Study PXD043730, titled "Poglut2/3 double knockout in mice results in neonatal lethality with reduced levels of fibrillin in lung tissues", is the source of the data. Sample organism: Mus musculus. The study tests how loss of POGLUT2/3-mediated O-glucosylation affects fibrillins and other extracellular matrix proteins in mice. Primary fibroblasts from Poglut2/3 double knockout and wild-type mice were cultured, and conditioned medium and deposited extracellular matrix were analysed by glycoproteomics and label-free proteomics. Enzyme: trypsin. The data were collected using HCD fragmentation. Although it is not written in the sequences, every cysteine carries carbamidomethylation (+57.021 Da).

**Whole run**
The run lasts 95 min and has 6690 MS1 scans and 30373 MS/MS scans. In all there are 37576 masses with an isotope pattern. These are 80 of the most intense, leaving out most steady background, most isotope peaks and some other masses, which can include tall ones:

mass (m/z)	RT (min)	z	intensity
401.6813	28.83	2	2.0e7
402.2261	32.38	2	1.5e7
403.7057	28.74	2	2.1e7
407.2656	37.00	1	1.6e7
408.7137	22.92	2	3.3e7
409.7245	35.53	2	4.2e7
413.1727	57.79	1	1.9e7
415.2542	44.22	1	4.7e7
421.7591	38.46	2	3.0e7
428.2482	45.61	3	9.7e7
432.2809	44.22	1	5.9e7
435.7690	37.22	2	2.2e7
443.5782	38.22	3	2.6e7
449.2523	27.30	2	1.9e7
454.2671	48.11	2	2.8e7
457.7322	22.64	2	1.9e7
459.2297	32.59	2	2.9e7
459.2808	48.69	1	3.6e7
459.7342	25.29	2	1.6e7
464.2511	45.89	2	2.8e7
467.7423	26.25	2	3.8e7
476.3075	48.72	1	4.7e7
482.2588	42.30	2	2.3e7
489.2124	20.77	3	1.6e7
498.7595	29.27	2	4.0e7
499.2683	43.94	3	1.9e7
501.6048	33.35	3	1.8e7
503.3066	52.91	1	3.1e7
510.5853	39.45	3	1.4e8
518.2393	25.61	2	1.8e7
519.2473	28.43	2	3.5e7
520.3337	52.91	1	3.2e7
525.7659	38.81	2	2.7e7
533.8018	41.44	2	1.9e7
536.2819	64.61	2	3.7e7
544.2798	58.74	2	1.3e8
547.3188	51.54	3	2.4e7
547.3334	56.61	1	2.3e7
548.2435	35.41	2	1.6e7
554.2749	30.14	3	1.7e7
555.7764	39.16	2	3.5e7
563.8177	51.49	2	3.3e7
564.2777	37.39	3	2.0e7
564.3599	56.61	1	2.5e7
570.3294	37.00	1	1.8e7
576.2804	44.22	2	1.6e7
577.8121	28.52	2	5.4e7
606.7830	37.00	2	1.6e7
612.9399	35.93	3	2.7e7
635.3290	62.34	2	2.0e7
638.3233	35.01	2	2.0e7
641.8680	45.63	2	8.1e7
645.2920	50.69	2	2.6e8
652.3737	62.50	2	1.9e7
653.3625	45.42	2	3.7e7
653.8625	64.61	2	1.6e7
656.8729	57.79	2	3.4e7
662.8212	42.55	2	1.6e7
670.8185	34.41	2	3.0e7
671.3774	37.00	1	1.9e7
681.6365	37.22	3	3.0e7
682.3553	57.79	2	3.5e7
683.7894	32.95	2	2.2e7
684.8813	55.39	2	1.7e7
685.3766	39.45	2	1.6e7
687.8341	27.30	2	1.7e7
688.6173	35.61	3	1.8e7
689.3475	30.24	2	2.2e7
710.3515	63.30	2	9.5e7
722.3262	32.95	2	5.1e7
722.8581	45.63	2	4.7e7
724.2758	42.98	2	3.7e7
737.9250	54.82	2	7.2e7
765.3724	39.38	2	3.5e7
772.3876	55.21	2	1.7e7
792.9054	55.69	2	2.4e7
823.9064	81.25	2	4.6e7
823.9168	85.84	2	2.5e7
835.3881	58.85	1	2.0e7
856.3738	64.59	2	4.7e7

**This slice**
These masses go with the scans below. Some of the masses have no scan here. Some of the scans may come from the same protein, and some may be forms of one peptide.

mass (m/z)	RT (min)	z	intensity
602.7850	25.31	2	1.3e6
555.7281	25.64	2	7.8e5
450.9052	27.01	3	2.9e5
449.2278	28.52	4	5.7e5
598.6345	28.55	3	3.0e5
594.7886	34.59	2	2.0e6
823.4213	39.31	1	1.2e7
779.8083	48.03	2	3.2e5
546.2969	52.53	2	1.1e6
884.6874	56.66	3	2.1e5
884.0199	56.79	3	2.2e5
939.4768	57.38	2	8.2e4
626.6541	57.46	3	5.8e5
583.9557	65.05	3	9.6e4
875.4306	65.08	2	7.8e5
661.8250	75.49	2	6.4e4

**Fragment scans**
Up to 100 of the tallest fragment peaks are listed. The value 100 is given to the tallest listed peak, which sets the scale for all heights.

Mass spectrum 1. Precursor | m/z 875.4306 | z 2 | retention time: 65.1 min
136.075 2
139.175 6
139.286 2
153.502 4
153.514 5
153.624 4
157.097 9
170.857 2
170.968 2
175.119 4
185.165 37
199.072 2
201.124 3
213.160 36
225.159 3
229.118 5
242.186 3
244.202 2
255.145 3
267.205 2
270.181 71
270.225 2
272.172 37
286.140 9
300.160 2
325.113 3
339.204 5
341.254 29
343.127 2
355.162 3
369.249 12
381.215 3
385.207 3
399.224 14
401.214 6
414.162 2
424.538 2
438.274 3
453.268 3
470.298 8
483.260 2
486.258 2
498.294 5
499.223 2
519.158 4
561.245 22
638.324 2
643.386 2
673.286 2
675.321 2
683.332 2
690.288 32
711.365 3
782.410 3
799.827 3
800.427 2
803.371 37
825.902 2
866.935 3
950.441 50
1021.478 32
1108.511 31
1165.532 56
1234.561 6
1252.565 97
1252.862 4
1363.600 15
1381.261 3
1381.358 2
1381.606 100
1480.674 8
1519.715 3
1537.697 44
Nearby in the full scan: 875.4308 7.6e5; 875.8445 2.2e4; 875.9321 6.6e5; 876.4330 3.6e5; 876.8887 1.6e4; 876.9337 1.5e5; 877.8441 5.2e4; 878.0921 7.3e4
Suggested sequence: VLGVESGSAFLECEPR, probability 0.99
From: Semaphorin-3B (Sema3b, Q62177)
Assigned peaks: 175.119 y1 | 272.172 y2 | 401.214 y3 | 561.245 y4 | 690.288 y5 | 803.371 y6 | 950.441 y7 | 1021.478 y8 | 1108.511 y9 | 1165.532 y10 | 1252.565 y11 | 1381.606 y12 | 1480.674 y13 | 1537.697 y14 | 213.160 b2 | 270.181 b3 | 369.249 b4 | 498.294 b5 | 255.145 y2-NH3 | 1234.561 y11-H2O | 1363.600 y12-H2O | 711.365 b8-H2O | 782.410 b9-H2O | 185.165 a2 | 242.186 a3 | 341.254 a4 | 470.298 a5 | 157.097 int(GV) | 201.124 int(VE-CO) | 229.118 int(VE) | 286.140 int(GVE) | 399.224 int(LGVE)

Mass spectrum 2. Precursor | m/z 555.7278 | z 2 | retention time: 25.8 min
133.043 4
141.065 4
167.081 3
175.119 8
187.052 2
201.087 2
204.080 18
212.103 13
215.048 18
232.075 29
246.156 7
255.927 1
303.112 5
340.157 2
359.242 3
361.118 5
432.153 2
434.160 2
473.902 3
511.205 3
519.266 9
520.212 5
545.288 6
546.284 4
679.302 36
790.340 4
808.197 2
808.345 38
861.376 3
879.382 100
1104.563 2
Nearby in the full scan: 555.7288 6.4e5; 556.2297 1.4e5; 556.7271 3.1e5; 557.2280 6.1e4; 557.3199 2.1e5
Suggested sequence: ACAECCLAR, probability 0.99
From: Semaphorin-3B (Sema3b, Q62177) (or a close relative)
Assigned peaks: 175.119 y1 | 246.156 y2 | 359.242 y3 | 519.266 y4 | 679.302 y5 | 340.157 y5++ | 808.345 y6 | 879.382 y7 | 520.212 y8++ | 232.075 b2 | 303.112 b3 | 432.153 b4 | 790.340 y6-H2O | 861.376 y7-H2O | 511.205 y8-H2O++ | 204.080 a2 | 201.087 int(AE) | 361.118 int(CAE) | 133.043 C(cam) immonium

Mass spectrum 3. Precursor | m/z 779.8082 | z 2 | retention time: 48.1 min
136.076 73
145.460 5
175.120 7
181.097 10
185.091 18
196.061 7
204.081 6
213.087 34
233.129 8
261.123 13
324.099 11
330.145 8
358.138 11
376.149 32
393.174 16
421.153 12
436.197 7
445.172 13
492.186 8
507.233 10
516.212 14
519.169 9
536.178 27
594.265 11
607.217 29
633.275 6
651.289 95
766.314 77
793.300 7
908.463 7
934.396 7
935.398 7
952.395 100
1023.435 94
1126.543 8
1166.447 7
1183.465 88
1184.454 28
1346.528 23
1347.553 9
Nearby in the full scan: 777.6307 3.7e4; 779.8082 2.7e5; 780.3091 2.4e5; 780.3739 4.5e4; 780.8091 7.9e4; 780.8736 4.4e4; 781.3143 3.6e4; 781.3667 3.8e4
Suggested sequence: DPYCAWDGSACTR, probability 0.99
From: Semaphorin-3B (Sema3b, Q62177)
Assigned peaks: 175.120 y1 | 436.197 y3 | 507.233 y4 | 594.265 y5 | 651.289 y6 | 766.314 y7 | 952.395 y8 | 1023.435 y9 | 1183.465 y10 | 1346.528 y11 | 213.087 b2 | 376.149 b3 | 536.178 b4 | 607.217 b5 | 793.300 b6 | 633.275 y6-H2O | 934.396 y8-H2O | 1166.447 y10-NH3 | 358.138 b3-H2O | 185.091 a2 | 233.129 int(PY-CO) | 261.123 int(PY) | 324.099 int(YC) | 421.153 int(PYC) | 136.076 Y immonium | 935.398 y8-H2O isotope

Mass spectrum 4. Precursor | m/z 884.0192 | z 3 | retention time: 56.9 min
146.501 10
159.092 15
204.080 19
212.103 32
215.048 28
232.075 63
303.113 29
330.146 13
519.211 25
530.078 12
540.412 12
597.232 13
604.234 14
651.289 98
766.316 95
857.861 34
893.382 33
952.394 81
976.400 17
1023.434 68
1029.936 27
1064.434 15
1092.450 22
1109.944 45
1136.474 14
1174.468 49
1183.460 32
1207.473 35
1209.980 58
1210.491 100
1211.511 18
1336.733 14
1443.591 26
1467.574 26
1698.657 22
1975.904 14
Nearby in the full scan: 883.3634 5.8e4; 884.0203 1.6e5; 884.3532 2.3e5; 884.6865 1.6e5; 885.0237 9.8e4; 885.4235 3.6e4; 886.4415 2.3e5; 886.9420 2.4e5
Compared with scan 3, this peptide measures about 1091.43 Da heavier. Recurring here: scan 3's y6, y7, y8, y9 and y10. Moved by the same mass: that scan's b3 to 1467.574 (b12 here), b5 to 1698.657 (b14 here).
Suggested sequence: ACAECCLARDPYCAWDGSACTR, probability 0.99
From: Semaphorin-3B (Sema3b, Q62177)
Assigned peaks: 651.289 y6 | 766.316 y7 | 952.394 y8 | 1023.434 y9 | 1183.460 y10 | 1443.591 y12 | 857.861 y14++ | 893.382 y15++ | 1029.936 y17++ | 1109.944 y18++ | 1174.468 y19++ | 1209.980 y20++ | 232.075 b2 | 303.113 b3 | 1092.450 b9 | 1207.473 b10 | 604.234 b10++ | 1467.574 b12 | 1698.657 b14 | 204.080 a2 | 159.092 W immonium | 1210.491 y20++ isotope

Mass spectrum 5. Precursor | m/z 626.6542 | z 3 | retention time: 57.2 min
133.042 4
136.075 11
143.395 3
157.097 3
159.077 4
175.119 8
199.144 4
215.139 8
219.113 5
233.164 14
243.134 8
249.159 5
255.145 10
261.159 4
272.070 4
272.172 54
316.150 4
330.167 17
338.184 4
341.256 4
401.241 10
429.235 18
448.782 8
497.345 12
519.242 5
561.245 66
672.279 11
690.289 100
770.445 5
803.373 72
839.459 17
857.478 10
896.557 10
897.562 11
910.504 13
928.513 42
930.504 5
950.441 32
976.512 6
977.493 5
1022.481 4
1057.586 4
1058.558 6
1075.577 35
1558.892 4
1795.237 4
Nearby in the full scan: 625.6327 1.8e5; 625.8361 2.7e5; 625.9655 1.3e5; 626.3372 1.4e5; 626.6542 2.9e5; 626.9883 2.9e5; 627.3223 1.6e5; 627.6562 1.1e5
Compared with scan 1, the neutral mass is about 128.09 Da heavier. Recurring here: that scan's y1, y2, y4, y5, y6 and y7. Shifted by that mass: scan 1's b2 to 341.256 (b3 here), b4 to 497.345 (b5 here).
Suggested sequence: KVLGVESGSAFLECEPR, probability 0.99
From: Semaphorin-3B (Sema3b, Q62177)
Assigned peaks: 175.119 y1 | 272.172 y2 | 561.245 y4 | 690.289 y5 | 803.373 y6 | 950.441 y7 | 341.256 b3 | 497.345 b5 | 770.445 b8 | 857.478 b9 | 429.235 b9++ | 928.513 b10 | 1075.577 b11 | 255.145 y2-NH3 | 672.279 y5-H2O | 839.459 b9-H2O | 910.504 b10-H2O | 1058.558 b11-NH3 | 157.097 int(GV) | 159.077 int(SA) | 215.139 int(LE-CO) | 219.113 int(AF) | 233.164 int(FL-CO) | 243.134 int(LE) | 261.159 int(FL) | 316.150 int(VES) | 133.042 C(cam) immonium

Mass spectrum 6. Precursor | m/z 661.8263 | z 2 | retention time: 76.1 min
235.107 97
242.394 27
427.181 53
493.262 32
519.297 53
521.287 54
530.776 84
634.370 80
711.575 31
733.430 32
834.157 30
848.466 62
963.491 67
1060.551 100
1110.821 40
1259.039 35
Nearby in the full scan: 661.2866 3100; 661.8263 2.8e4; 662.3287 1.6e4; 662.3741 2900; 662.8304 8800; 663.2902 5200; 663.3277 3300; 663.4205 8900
Suggested sequence: DFPDDVIQFAR, probability 0.99
From: Semaphorin-3B (Sema3b, Q62177)
Assigned peaks: 521.287 y4 | 634.370 y5 | 733.430 y6 | 848.466 y7 | 963.491 y8 | 1060.551 y9 | 530.776 y9++ | 235.107 a2 | 427.181 int(PDDV)

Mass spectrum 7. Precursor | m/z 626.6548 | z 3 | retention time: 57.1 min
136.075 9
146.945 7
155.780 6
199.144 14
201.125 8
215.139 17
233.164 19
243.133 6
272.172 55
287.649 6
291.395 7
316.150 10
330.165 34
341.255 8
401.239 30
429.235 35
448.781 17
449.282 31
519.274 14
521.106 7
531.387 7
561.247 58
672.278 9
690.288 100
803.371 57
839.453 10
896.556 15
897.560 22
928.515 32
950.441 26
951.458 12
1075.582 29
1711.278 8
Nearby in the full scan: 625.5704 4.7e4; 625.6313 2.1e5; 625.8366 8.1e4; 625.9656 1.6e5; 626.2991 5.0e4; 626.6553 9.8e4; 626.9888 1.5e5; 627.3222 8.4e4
The same precursor as scan 5 and at about the same time. Recurring here: scan 5's b9++, b10, b11, y2, y4, y5, y6 and y7.
Suggested sequence: KVLGVESGSAFLECEPR, probability 0.90
From: Semaphorin-3B (Sema3b, Q62177)
Assigned peaks: 272.172 y2 | 561.247 y4 | 690.288 y5 | 803.371 y6 | 950.441 y7 | 341.255 b3 | 429.235 b9++ | 928.515 b10 | 1075.582 b11 | 672.278 y5-H2O | 839.453 b9-H2O | 215.139 int(LE-CO) | 243.133 int(LE) | 316.150 int(VES)

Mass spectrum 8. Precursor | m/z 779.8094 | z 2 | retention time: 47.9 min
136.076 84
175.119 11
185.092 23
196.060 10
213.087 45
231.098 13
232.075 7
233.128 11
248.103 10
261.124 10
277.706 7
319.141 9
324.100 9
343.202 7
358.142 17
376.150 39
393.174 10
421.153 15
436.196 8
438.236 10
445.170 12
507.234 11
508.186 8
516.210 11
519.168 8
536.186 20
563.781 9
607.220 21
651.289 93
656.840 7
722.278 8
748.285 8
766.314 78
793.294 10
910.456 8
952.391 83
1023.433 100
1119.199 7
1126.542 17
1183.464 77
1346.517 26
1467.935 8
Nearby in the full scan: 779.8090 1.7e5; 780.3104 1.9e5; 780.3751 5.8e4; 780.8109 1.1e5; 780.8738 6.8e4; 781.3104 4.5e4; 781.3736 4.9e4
Same precursor as scan 3 and at about the same time. Shared peaks include that scan's y3, y4, y6, y7, y8, y9, y10 and y11.
Suggested sequence: DPYCAWDGSACTR, probability 0.99
From: Semaphorin-3B (Sema3b, Q62177)
Assigned peaks: 175.119 y1 | 436.196 y3 | 507.234 y4 | 651.289 y6 | 766.314 y7 | 952.391 y8 | 1023.433 y9 | 1183.464 y10 | 1346.517 y11 | 213.087 b2 | 376.150 b3 | 536.186 b4 | 607.220 b5 | 793.294 b6 | 358.142 b3-H2O | 185.092 a2 | 508.186 a4 | 232.075 int(CA) | 233.128 int(PY-CO) | 261.124 int(PY) | 324.100 int(YC) | 421.153 int(PYC) | 136.076 Y immonium

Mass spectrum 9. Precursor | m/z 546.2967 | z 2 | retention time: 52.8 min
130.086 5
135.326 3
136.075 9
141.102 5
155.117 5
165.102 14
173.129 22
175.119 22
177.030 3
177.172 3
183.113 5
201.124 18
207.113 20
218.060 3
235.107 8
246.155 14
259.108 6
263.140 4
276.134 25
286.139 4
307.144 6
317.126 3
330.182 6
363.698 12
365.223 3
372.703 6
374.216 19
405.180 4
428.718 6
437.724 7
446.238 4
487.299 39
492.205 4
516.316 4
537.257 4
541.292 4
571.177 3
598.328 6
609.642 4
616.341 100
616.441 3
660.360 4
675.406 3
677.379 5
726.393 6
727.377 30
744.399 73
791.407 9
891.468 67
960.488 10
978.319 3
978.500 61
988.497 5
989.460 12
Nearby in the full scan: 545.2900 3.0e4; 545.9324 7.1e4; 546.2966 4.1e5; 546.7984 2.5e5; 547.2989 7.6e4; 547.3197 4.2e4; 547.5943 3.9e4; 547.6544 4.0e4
Suggested sequence: LSFQELQAR, probability 0.99
From: Semaphorin-3B (Sema3b, Q62177)
Assigned peaks: 175.119 y1 | 246.155 y2 | 374.216 y3 | 487.299 y4 | 616.341 y5 | 744.399 y6 | 372.703 y6++ | 891.468 y7 | 446.238 y7++ | 978.500 y8 | 201.124 b2 | 598.328 y5-H2O | 726.393 y6-H2O | 727.377 y6-NH3 | 363.698 y6-H2O++ | 437.724 y7-NH3++ | 960.488 y8-H2O | 183.113 b2-H2O | 330.182 b3-H2O | 173.129 a2 | 207.113 int(SF-CO) | 235.107 int(SF) | 276.134 int(FQ) | 405.180 int(FQE) | 492.205 int(SFQE)

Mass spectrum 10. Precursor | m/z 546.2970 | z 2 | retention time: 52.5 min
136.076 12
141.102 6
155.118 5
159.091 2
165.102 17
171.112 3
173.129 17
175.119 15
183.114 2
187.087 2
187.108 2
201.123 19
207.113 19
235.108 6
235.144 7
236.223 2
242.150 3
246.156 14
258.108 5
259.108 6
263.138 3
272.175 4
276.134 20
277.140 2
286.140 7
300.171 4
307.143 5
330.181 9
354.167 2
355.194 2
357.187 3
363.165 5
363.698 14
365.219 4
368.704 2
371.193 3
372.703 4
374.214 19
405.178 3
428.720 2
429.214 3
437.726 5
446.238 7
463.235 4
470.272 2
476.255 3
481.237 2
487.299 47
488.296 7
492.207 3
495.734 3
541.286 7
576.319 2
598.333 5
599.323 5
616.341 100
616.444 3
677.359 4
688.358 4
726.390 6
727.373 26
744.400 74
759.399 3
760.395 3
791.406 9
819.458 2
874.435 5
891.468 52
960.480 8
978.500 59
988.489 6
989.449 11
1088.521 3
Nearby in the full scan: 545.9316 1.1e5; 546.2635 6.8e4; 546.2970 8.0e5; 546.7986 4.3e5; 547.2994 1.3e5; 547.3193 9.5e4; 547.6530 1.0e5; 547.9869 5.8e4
The same precursor as scan 9 and at about the same time. Recurring here: scan 9's y3, y4, y5, y6, y6++, y7, y7++ and y8.
Suggested sequence: LSFQELQAR, probability 0.99
From: Semaphorin-3B (Sema3b, Q62177)
Assigned peaks: 175.119 y1 | 246.156 y2 | 374.214 y3 | 487.299 y4 | 616.341 y5 | 744.400 y6 | 372.703 y6++ | 891.468 y7 | 446.238 y7++ | 978.500 y8 | 201.123 b2 | 476.255 b4 | 357.187 y3-NH3 | 470.272 y4-NH3 | 598.333 y5-H2O | 726.390 y6-H2O | 727.373 y6-NH3 | 363.698 y6-H2O++ | 874.435 y7-NH3 | 437.726 y7-NH3++ | 481.237 y8-NH3++ | 183.114 b2-H2O | 330.181 b3-H2O | 173.129 a2 | 207.113 int(SF-CO) | 235.108 int(SF) | 242.150 int(LQ) | 258.108 int(QE) | 276.134 int(FQ) | 363.165 int(SFQ) | 371.193 int(QEL) | 405.178 int(FQE) | 492.207 int(SFQE)

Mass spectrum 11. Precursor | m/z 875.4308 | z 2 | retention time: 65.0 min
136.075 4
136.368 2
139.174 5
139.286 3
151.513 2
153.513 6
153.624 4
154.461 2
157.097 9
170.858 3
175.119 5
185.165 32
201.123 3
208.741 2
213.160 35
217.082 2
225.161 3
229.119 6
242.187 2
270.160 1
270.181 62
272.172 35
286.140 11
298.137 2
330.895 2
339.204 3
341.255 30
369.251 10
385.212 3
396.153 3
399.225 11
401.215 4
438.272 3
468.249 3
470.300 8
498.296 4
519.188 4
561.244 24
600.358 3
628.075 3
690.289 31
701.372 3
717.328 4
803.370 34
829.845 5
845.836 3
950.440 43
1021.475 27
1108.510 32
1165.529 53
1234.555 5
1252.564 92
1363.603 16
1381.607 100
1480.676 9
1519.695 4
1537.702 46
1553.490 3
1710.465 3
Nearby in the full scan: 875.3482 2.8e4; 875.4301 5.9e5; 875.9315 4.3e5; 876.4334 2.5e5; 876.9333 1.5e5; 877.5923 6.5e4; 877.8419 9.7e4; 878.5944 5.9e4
Same precursor as scan 1 and at about the same time. Recurring here: that scan's y7, y8, y9, y10, y11, y12, y13 and y14.
Suggested sequence: VLGVESGSAFLECEPR, probability 0.99
From: Semaphorin-3B (Sema3b, Q62177)
Assigned peaks: 175.119 y1 | 272.172 y2 | 401.215 y3 | 561.244 y4 | 690.289 y5 | 803.370 y6 | 950.440 y7 | 1021.475 y8 | 1108.510 y9 | 1165.529 y10 | 1252.564 y11 | 1381.607 y12 | 1480.676 y13 | 1537.702 y14 | 213.160 b2 | 270.181 b3 | 369.251 b4 | 498.296 b5 | 1234.555 y11-H2O | 1363.603 y12-H2O | 1519.695 y14-H2O | 185.165 a2 | 242.187 a3 | 341.255 a4 | 470.300 a5 | 157.097 int(GV) | 201.123 int(VE-CO) | 217.082 int(ES) | 229.119 int(VE) | 286.140 int(GVE) | 399.225 int(LGVE)

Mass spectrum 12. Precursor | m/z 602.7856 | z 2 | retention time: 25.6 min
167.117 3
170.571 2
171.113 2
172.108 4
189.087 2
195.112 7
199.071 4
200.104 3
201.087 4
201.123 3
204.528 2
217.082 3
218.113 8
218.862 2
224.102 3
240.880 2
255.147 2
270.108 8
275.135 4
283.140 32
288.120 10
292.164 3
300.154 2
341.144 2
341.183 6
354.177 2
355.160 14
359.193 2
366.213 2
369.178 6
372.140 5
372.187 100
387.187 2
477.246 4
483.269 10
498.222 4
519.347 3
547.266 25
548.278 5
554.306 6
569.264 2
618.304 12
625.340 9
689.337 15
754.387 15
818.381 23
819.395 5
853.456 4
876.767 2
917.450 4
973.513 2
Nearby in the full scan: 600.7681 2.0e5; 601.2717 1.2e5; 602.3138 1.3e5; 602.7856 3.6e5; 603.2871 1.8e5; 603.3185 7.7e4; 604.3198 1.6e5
Suggested sequence: ESAVEAAPAM[+15.9949]GR, probability 0.99
From: Semaphorin-3B (Sema3b, Q62177)
Assigned peaks: 547.266 y5 | 618.304 y6 | 689.337 y7 | 818.381 y8 | 917.450 y9 | 217.082 b2 | 288.120 b3 | 387.187 b4 | 483.269 y5-CH4SO | 554.306 y6-CH4SO | 625.340 y7-CH4SO | 754.387 y8-CH4SO | 853.456 y9-CH4SO | 199.071 b2-H2O | 270.108 b3-H2O | 369.178 b4-H2O | 498.222 b5-H2O | 189.087 a2 | 359.193 a4 | 300.154 int(AVE)

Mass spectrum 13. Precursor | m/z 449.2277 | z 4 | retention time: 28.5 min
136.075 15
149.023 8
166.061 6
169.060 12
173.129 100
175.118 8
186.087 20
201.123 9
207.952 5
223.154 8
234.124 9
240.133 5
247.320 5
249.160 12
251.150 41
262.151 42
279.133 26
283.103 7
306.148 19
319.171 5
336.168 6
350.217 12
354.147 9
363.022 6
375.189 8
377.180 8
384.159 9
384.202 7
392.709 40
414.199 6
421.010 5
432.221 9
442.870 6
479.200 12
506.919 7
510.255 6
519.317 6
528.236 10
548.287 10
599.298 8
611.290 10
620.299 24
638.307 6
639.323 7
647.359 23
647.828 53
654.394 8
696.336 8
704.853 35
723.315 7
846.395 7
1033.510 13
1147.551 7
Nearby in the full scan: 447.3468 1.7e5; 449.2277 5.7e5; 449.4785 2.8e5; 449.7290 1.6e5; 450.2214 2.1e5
Suggested sequence: SLGQNPSLRTEPHDSR, probability 0.99
From: Semaphorin-3B (Sema3b, Q62177)
Assigned peaks: 175.118 y1 | 262.151 y2 | 377.180 y3 | 611.290 y5 | 306.148 y5++ | 599.298 y10++ | 647.828 y11++ | 432.221 y11+++ | 704.853 y12++ | 201.123 b2 | 639.323 y11-NH3++ | 696.336 y12-NH3++ | 240.133 b3-H2O | 173.129 a2 | 186.087 int(GQ)
Likely co-fragmented peptide: LHVCQKI (2+), giving 251.150 b2 | 350.217 b3 | 548.287 y4 | 638.307 b5 | 647.359 y5

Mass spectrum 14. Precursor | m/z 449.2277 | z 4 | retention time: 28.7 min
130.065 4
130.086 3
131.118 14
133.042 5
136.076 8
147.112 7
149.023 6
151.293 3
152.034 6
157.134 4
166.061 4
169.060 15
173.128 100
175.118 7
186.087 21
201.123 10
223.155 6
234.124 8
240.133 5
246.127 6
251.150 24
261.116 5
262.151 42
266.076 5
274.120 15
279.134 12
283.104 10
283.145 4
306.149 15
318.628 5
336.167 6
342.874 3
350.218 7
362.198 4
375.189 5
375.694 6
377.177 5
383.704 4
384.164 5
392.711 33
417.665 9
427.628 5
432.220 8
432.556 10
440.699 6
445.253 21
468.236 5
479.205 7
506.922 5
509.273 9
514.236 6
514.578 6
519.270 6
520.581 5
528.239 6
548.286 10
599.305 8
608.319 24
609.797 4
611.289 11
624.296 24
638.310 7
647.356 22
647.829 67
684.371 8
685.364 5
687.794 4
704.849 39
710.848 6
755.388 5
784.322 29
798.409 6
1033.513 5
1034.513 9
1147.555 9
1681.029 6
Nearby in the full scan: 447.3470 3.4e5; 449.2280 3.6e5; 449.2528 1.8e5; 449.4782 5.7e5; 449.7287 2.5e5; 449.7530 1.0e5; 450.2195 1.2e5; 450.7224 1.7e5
The same precursor as scan 13 and at about the same time. Shared peaks include that scan's y2, y3, y5, y5++, y10++, y11++, y11+++ and y12++.
Suggested sequence: SLGQNPSLRTEPHDSR, probability 0.99
From: Semaphorin-3B (Sema3b, Q62177)
Assigned peaks: 175.118 y1 | 262.151 y2 | 377.177 y3 | 514.236 y4 | 611.289 y5 | 306.149 y5++ | 599.305 y10++ | 647.829 y11++ | 432.220 y11+++ | 704.849 y12++ | 201.123 b2 | 240.133 b3-H2O | 519.270 b10-NH3++ | 173.128 a2 | 684.371 int(PSLRTE) | 432.556 y11+++ isotope
Likely co-fragmented peptide: LHVCQKI (2+), giving 251.150 b2 | 350.218 b3 | 548.286 y4 | 638.310 b5 | 647.356 y5

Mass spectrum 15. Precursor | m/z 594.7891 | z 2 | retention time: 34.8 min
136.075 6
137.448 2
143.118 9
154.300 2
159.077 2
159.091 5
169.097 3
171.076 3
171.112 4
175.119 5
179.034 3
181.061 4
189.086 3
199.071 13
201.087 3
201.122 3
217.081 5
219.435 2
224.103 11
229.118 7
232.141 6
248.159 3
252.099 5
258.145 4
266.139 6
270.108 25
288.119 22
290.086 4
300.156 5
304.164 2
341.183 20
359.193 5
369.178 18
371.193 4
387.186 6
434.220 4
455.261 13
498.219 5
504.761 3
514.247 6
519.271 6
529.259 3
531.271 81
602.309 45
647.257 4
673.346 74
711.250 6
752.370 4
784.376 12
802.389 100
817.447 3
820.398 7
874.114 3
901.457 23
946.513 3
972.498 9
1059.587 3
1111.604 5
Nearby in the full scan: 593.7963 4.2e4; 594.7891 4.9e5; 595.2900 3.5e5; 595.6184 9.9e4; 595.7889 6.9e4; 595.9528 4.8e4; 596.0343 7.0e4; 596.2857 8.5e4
Against scan 12, this peptide measures about 15.99 Da lighter. Shared peaks include scan 12's b2, b3 and b4. Moved by the same mass: scan 12's y5 to 531.271, y6 to 602.309, y7 to 673.346, y8 to 802.389, y9 to 901.457.
Suggested sequence: ESAVEAAPAMGR, probability 0.99
From: Semaphorin-3B (Sema3b, Q62177)
Assigned peaks: 175.119 y1 | 232.141 y2 | 434.220 y4 | 531.271 y5 | 602.309 y6 | 673.346 y7 | 802.389 y8 | 901.457 y9 | 972.498 y10 | 217.081 b2 | 288.119 b3 | 387.186 b4 | 514.247 y5-NH3 | 784.376 y8-H2O | 199.071 b2-H2O | 270.108 b3-H2O | 369.178 b4-H2O | 498.219 b5-H2O | 189.086 a2 | 359.193 a4 | 143.118 int(AV-CO) | 159.077 int(SA) | 169.097 int(AP) | 171.112 int(AV) | 201.087 int(EA) | 201.122 int(VE-CO) | 229.118 int(VE) | 258.145 int(SAV) | 300.156 int(AVE) | 371.193 int(AVEA)

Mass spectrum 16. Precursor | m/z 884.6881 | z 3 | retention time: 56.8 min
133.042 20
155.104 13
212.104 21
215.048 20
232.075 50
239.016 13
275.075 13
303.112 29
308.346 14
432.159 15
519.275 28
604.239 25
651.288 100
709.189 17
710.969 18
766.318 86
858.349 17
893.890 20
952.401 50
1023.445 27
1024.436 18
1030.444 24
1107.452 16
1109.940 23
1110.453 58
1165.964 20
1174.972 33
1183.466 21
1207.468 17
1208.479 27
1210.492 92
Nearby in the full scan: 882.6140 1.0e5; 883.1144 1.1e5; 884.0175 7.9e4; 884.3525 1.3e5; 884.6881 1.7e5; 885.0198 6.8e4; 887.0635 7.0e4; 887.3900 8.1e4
Suggested sequence: ACAECCLARDPYCAWDGSACTR picked at isotope +2, probability 0.90
From: Semaphorin-3B (Sema3b, Q62177)
Assigned peaks: 651.288 y6 | 766.318 y7 | 952.401 y8 | 1023.445 y9 | 1183.466 y10 | 1109.940 y18++ | 232.075 b2 | 303.112 b3 | 432.159 b4 | 1207.468 b10 | 604.239 b10++ | 1165.964 y19-NH3++ | 133.042 C(cam) immonium | 1208.479 b10 isotope

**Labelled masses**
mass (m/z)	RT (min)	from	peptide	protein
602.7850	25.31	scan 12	ESAVEAAPAM[+15.9949]GR	Sema3b
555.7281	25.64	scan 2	ACAECCLAR	Sema3b (or a close relative)
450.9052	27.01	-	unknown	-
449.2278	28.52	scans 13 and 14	SLGQNPSLRTEPHDSR	Sema3b
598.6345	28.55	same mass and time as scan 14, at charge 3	SLGQNPSLRTEPHDSR	Sema3b
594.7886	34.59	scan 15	ESAVEAAPAMGR	Sema3b
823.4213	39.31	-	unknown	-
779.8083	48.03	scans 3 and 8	DPYCAWDGSACTR	Sema3b
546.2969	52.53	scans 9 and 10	LSFQELQAR	Sema3b
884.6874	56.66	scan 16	ACAECCLARDPYCAWDGSACTR picked at isotope +2	Sema3b
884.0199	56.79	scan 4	ACAECCLARDPYCAWDGSACTR	Sema3b
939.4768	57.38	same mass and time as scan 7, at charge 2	KVLGVESGSAFLECEPR	Sema3b
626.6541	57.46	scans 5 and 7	KVLGVESGSAFLECEPR	Sema3b
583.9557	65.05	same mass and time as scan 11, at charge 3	VLGVESGSAFLECEPR	Sema3b
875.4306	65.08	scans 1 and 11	VLGVESGSAFLECEPR	Sema3b
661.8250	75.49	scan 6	DFPDDVIQFAR	Sema3b

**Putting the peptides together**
- Scans 1, 2, 3, 4, 5, 6, 7, 8, 9, 10, 11, 12, 13, 14, 15 and 16: 9 peptides of Semaphorin-3B (Sema3b, Q62177). These scans cover residues 33-41, 202-217, 247-258, 392-402, 521-542 and 578-594 of its 748 residues. 1 of the peptides could also come from a close relative.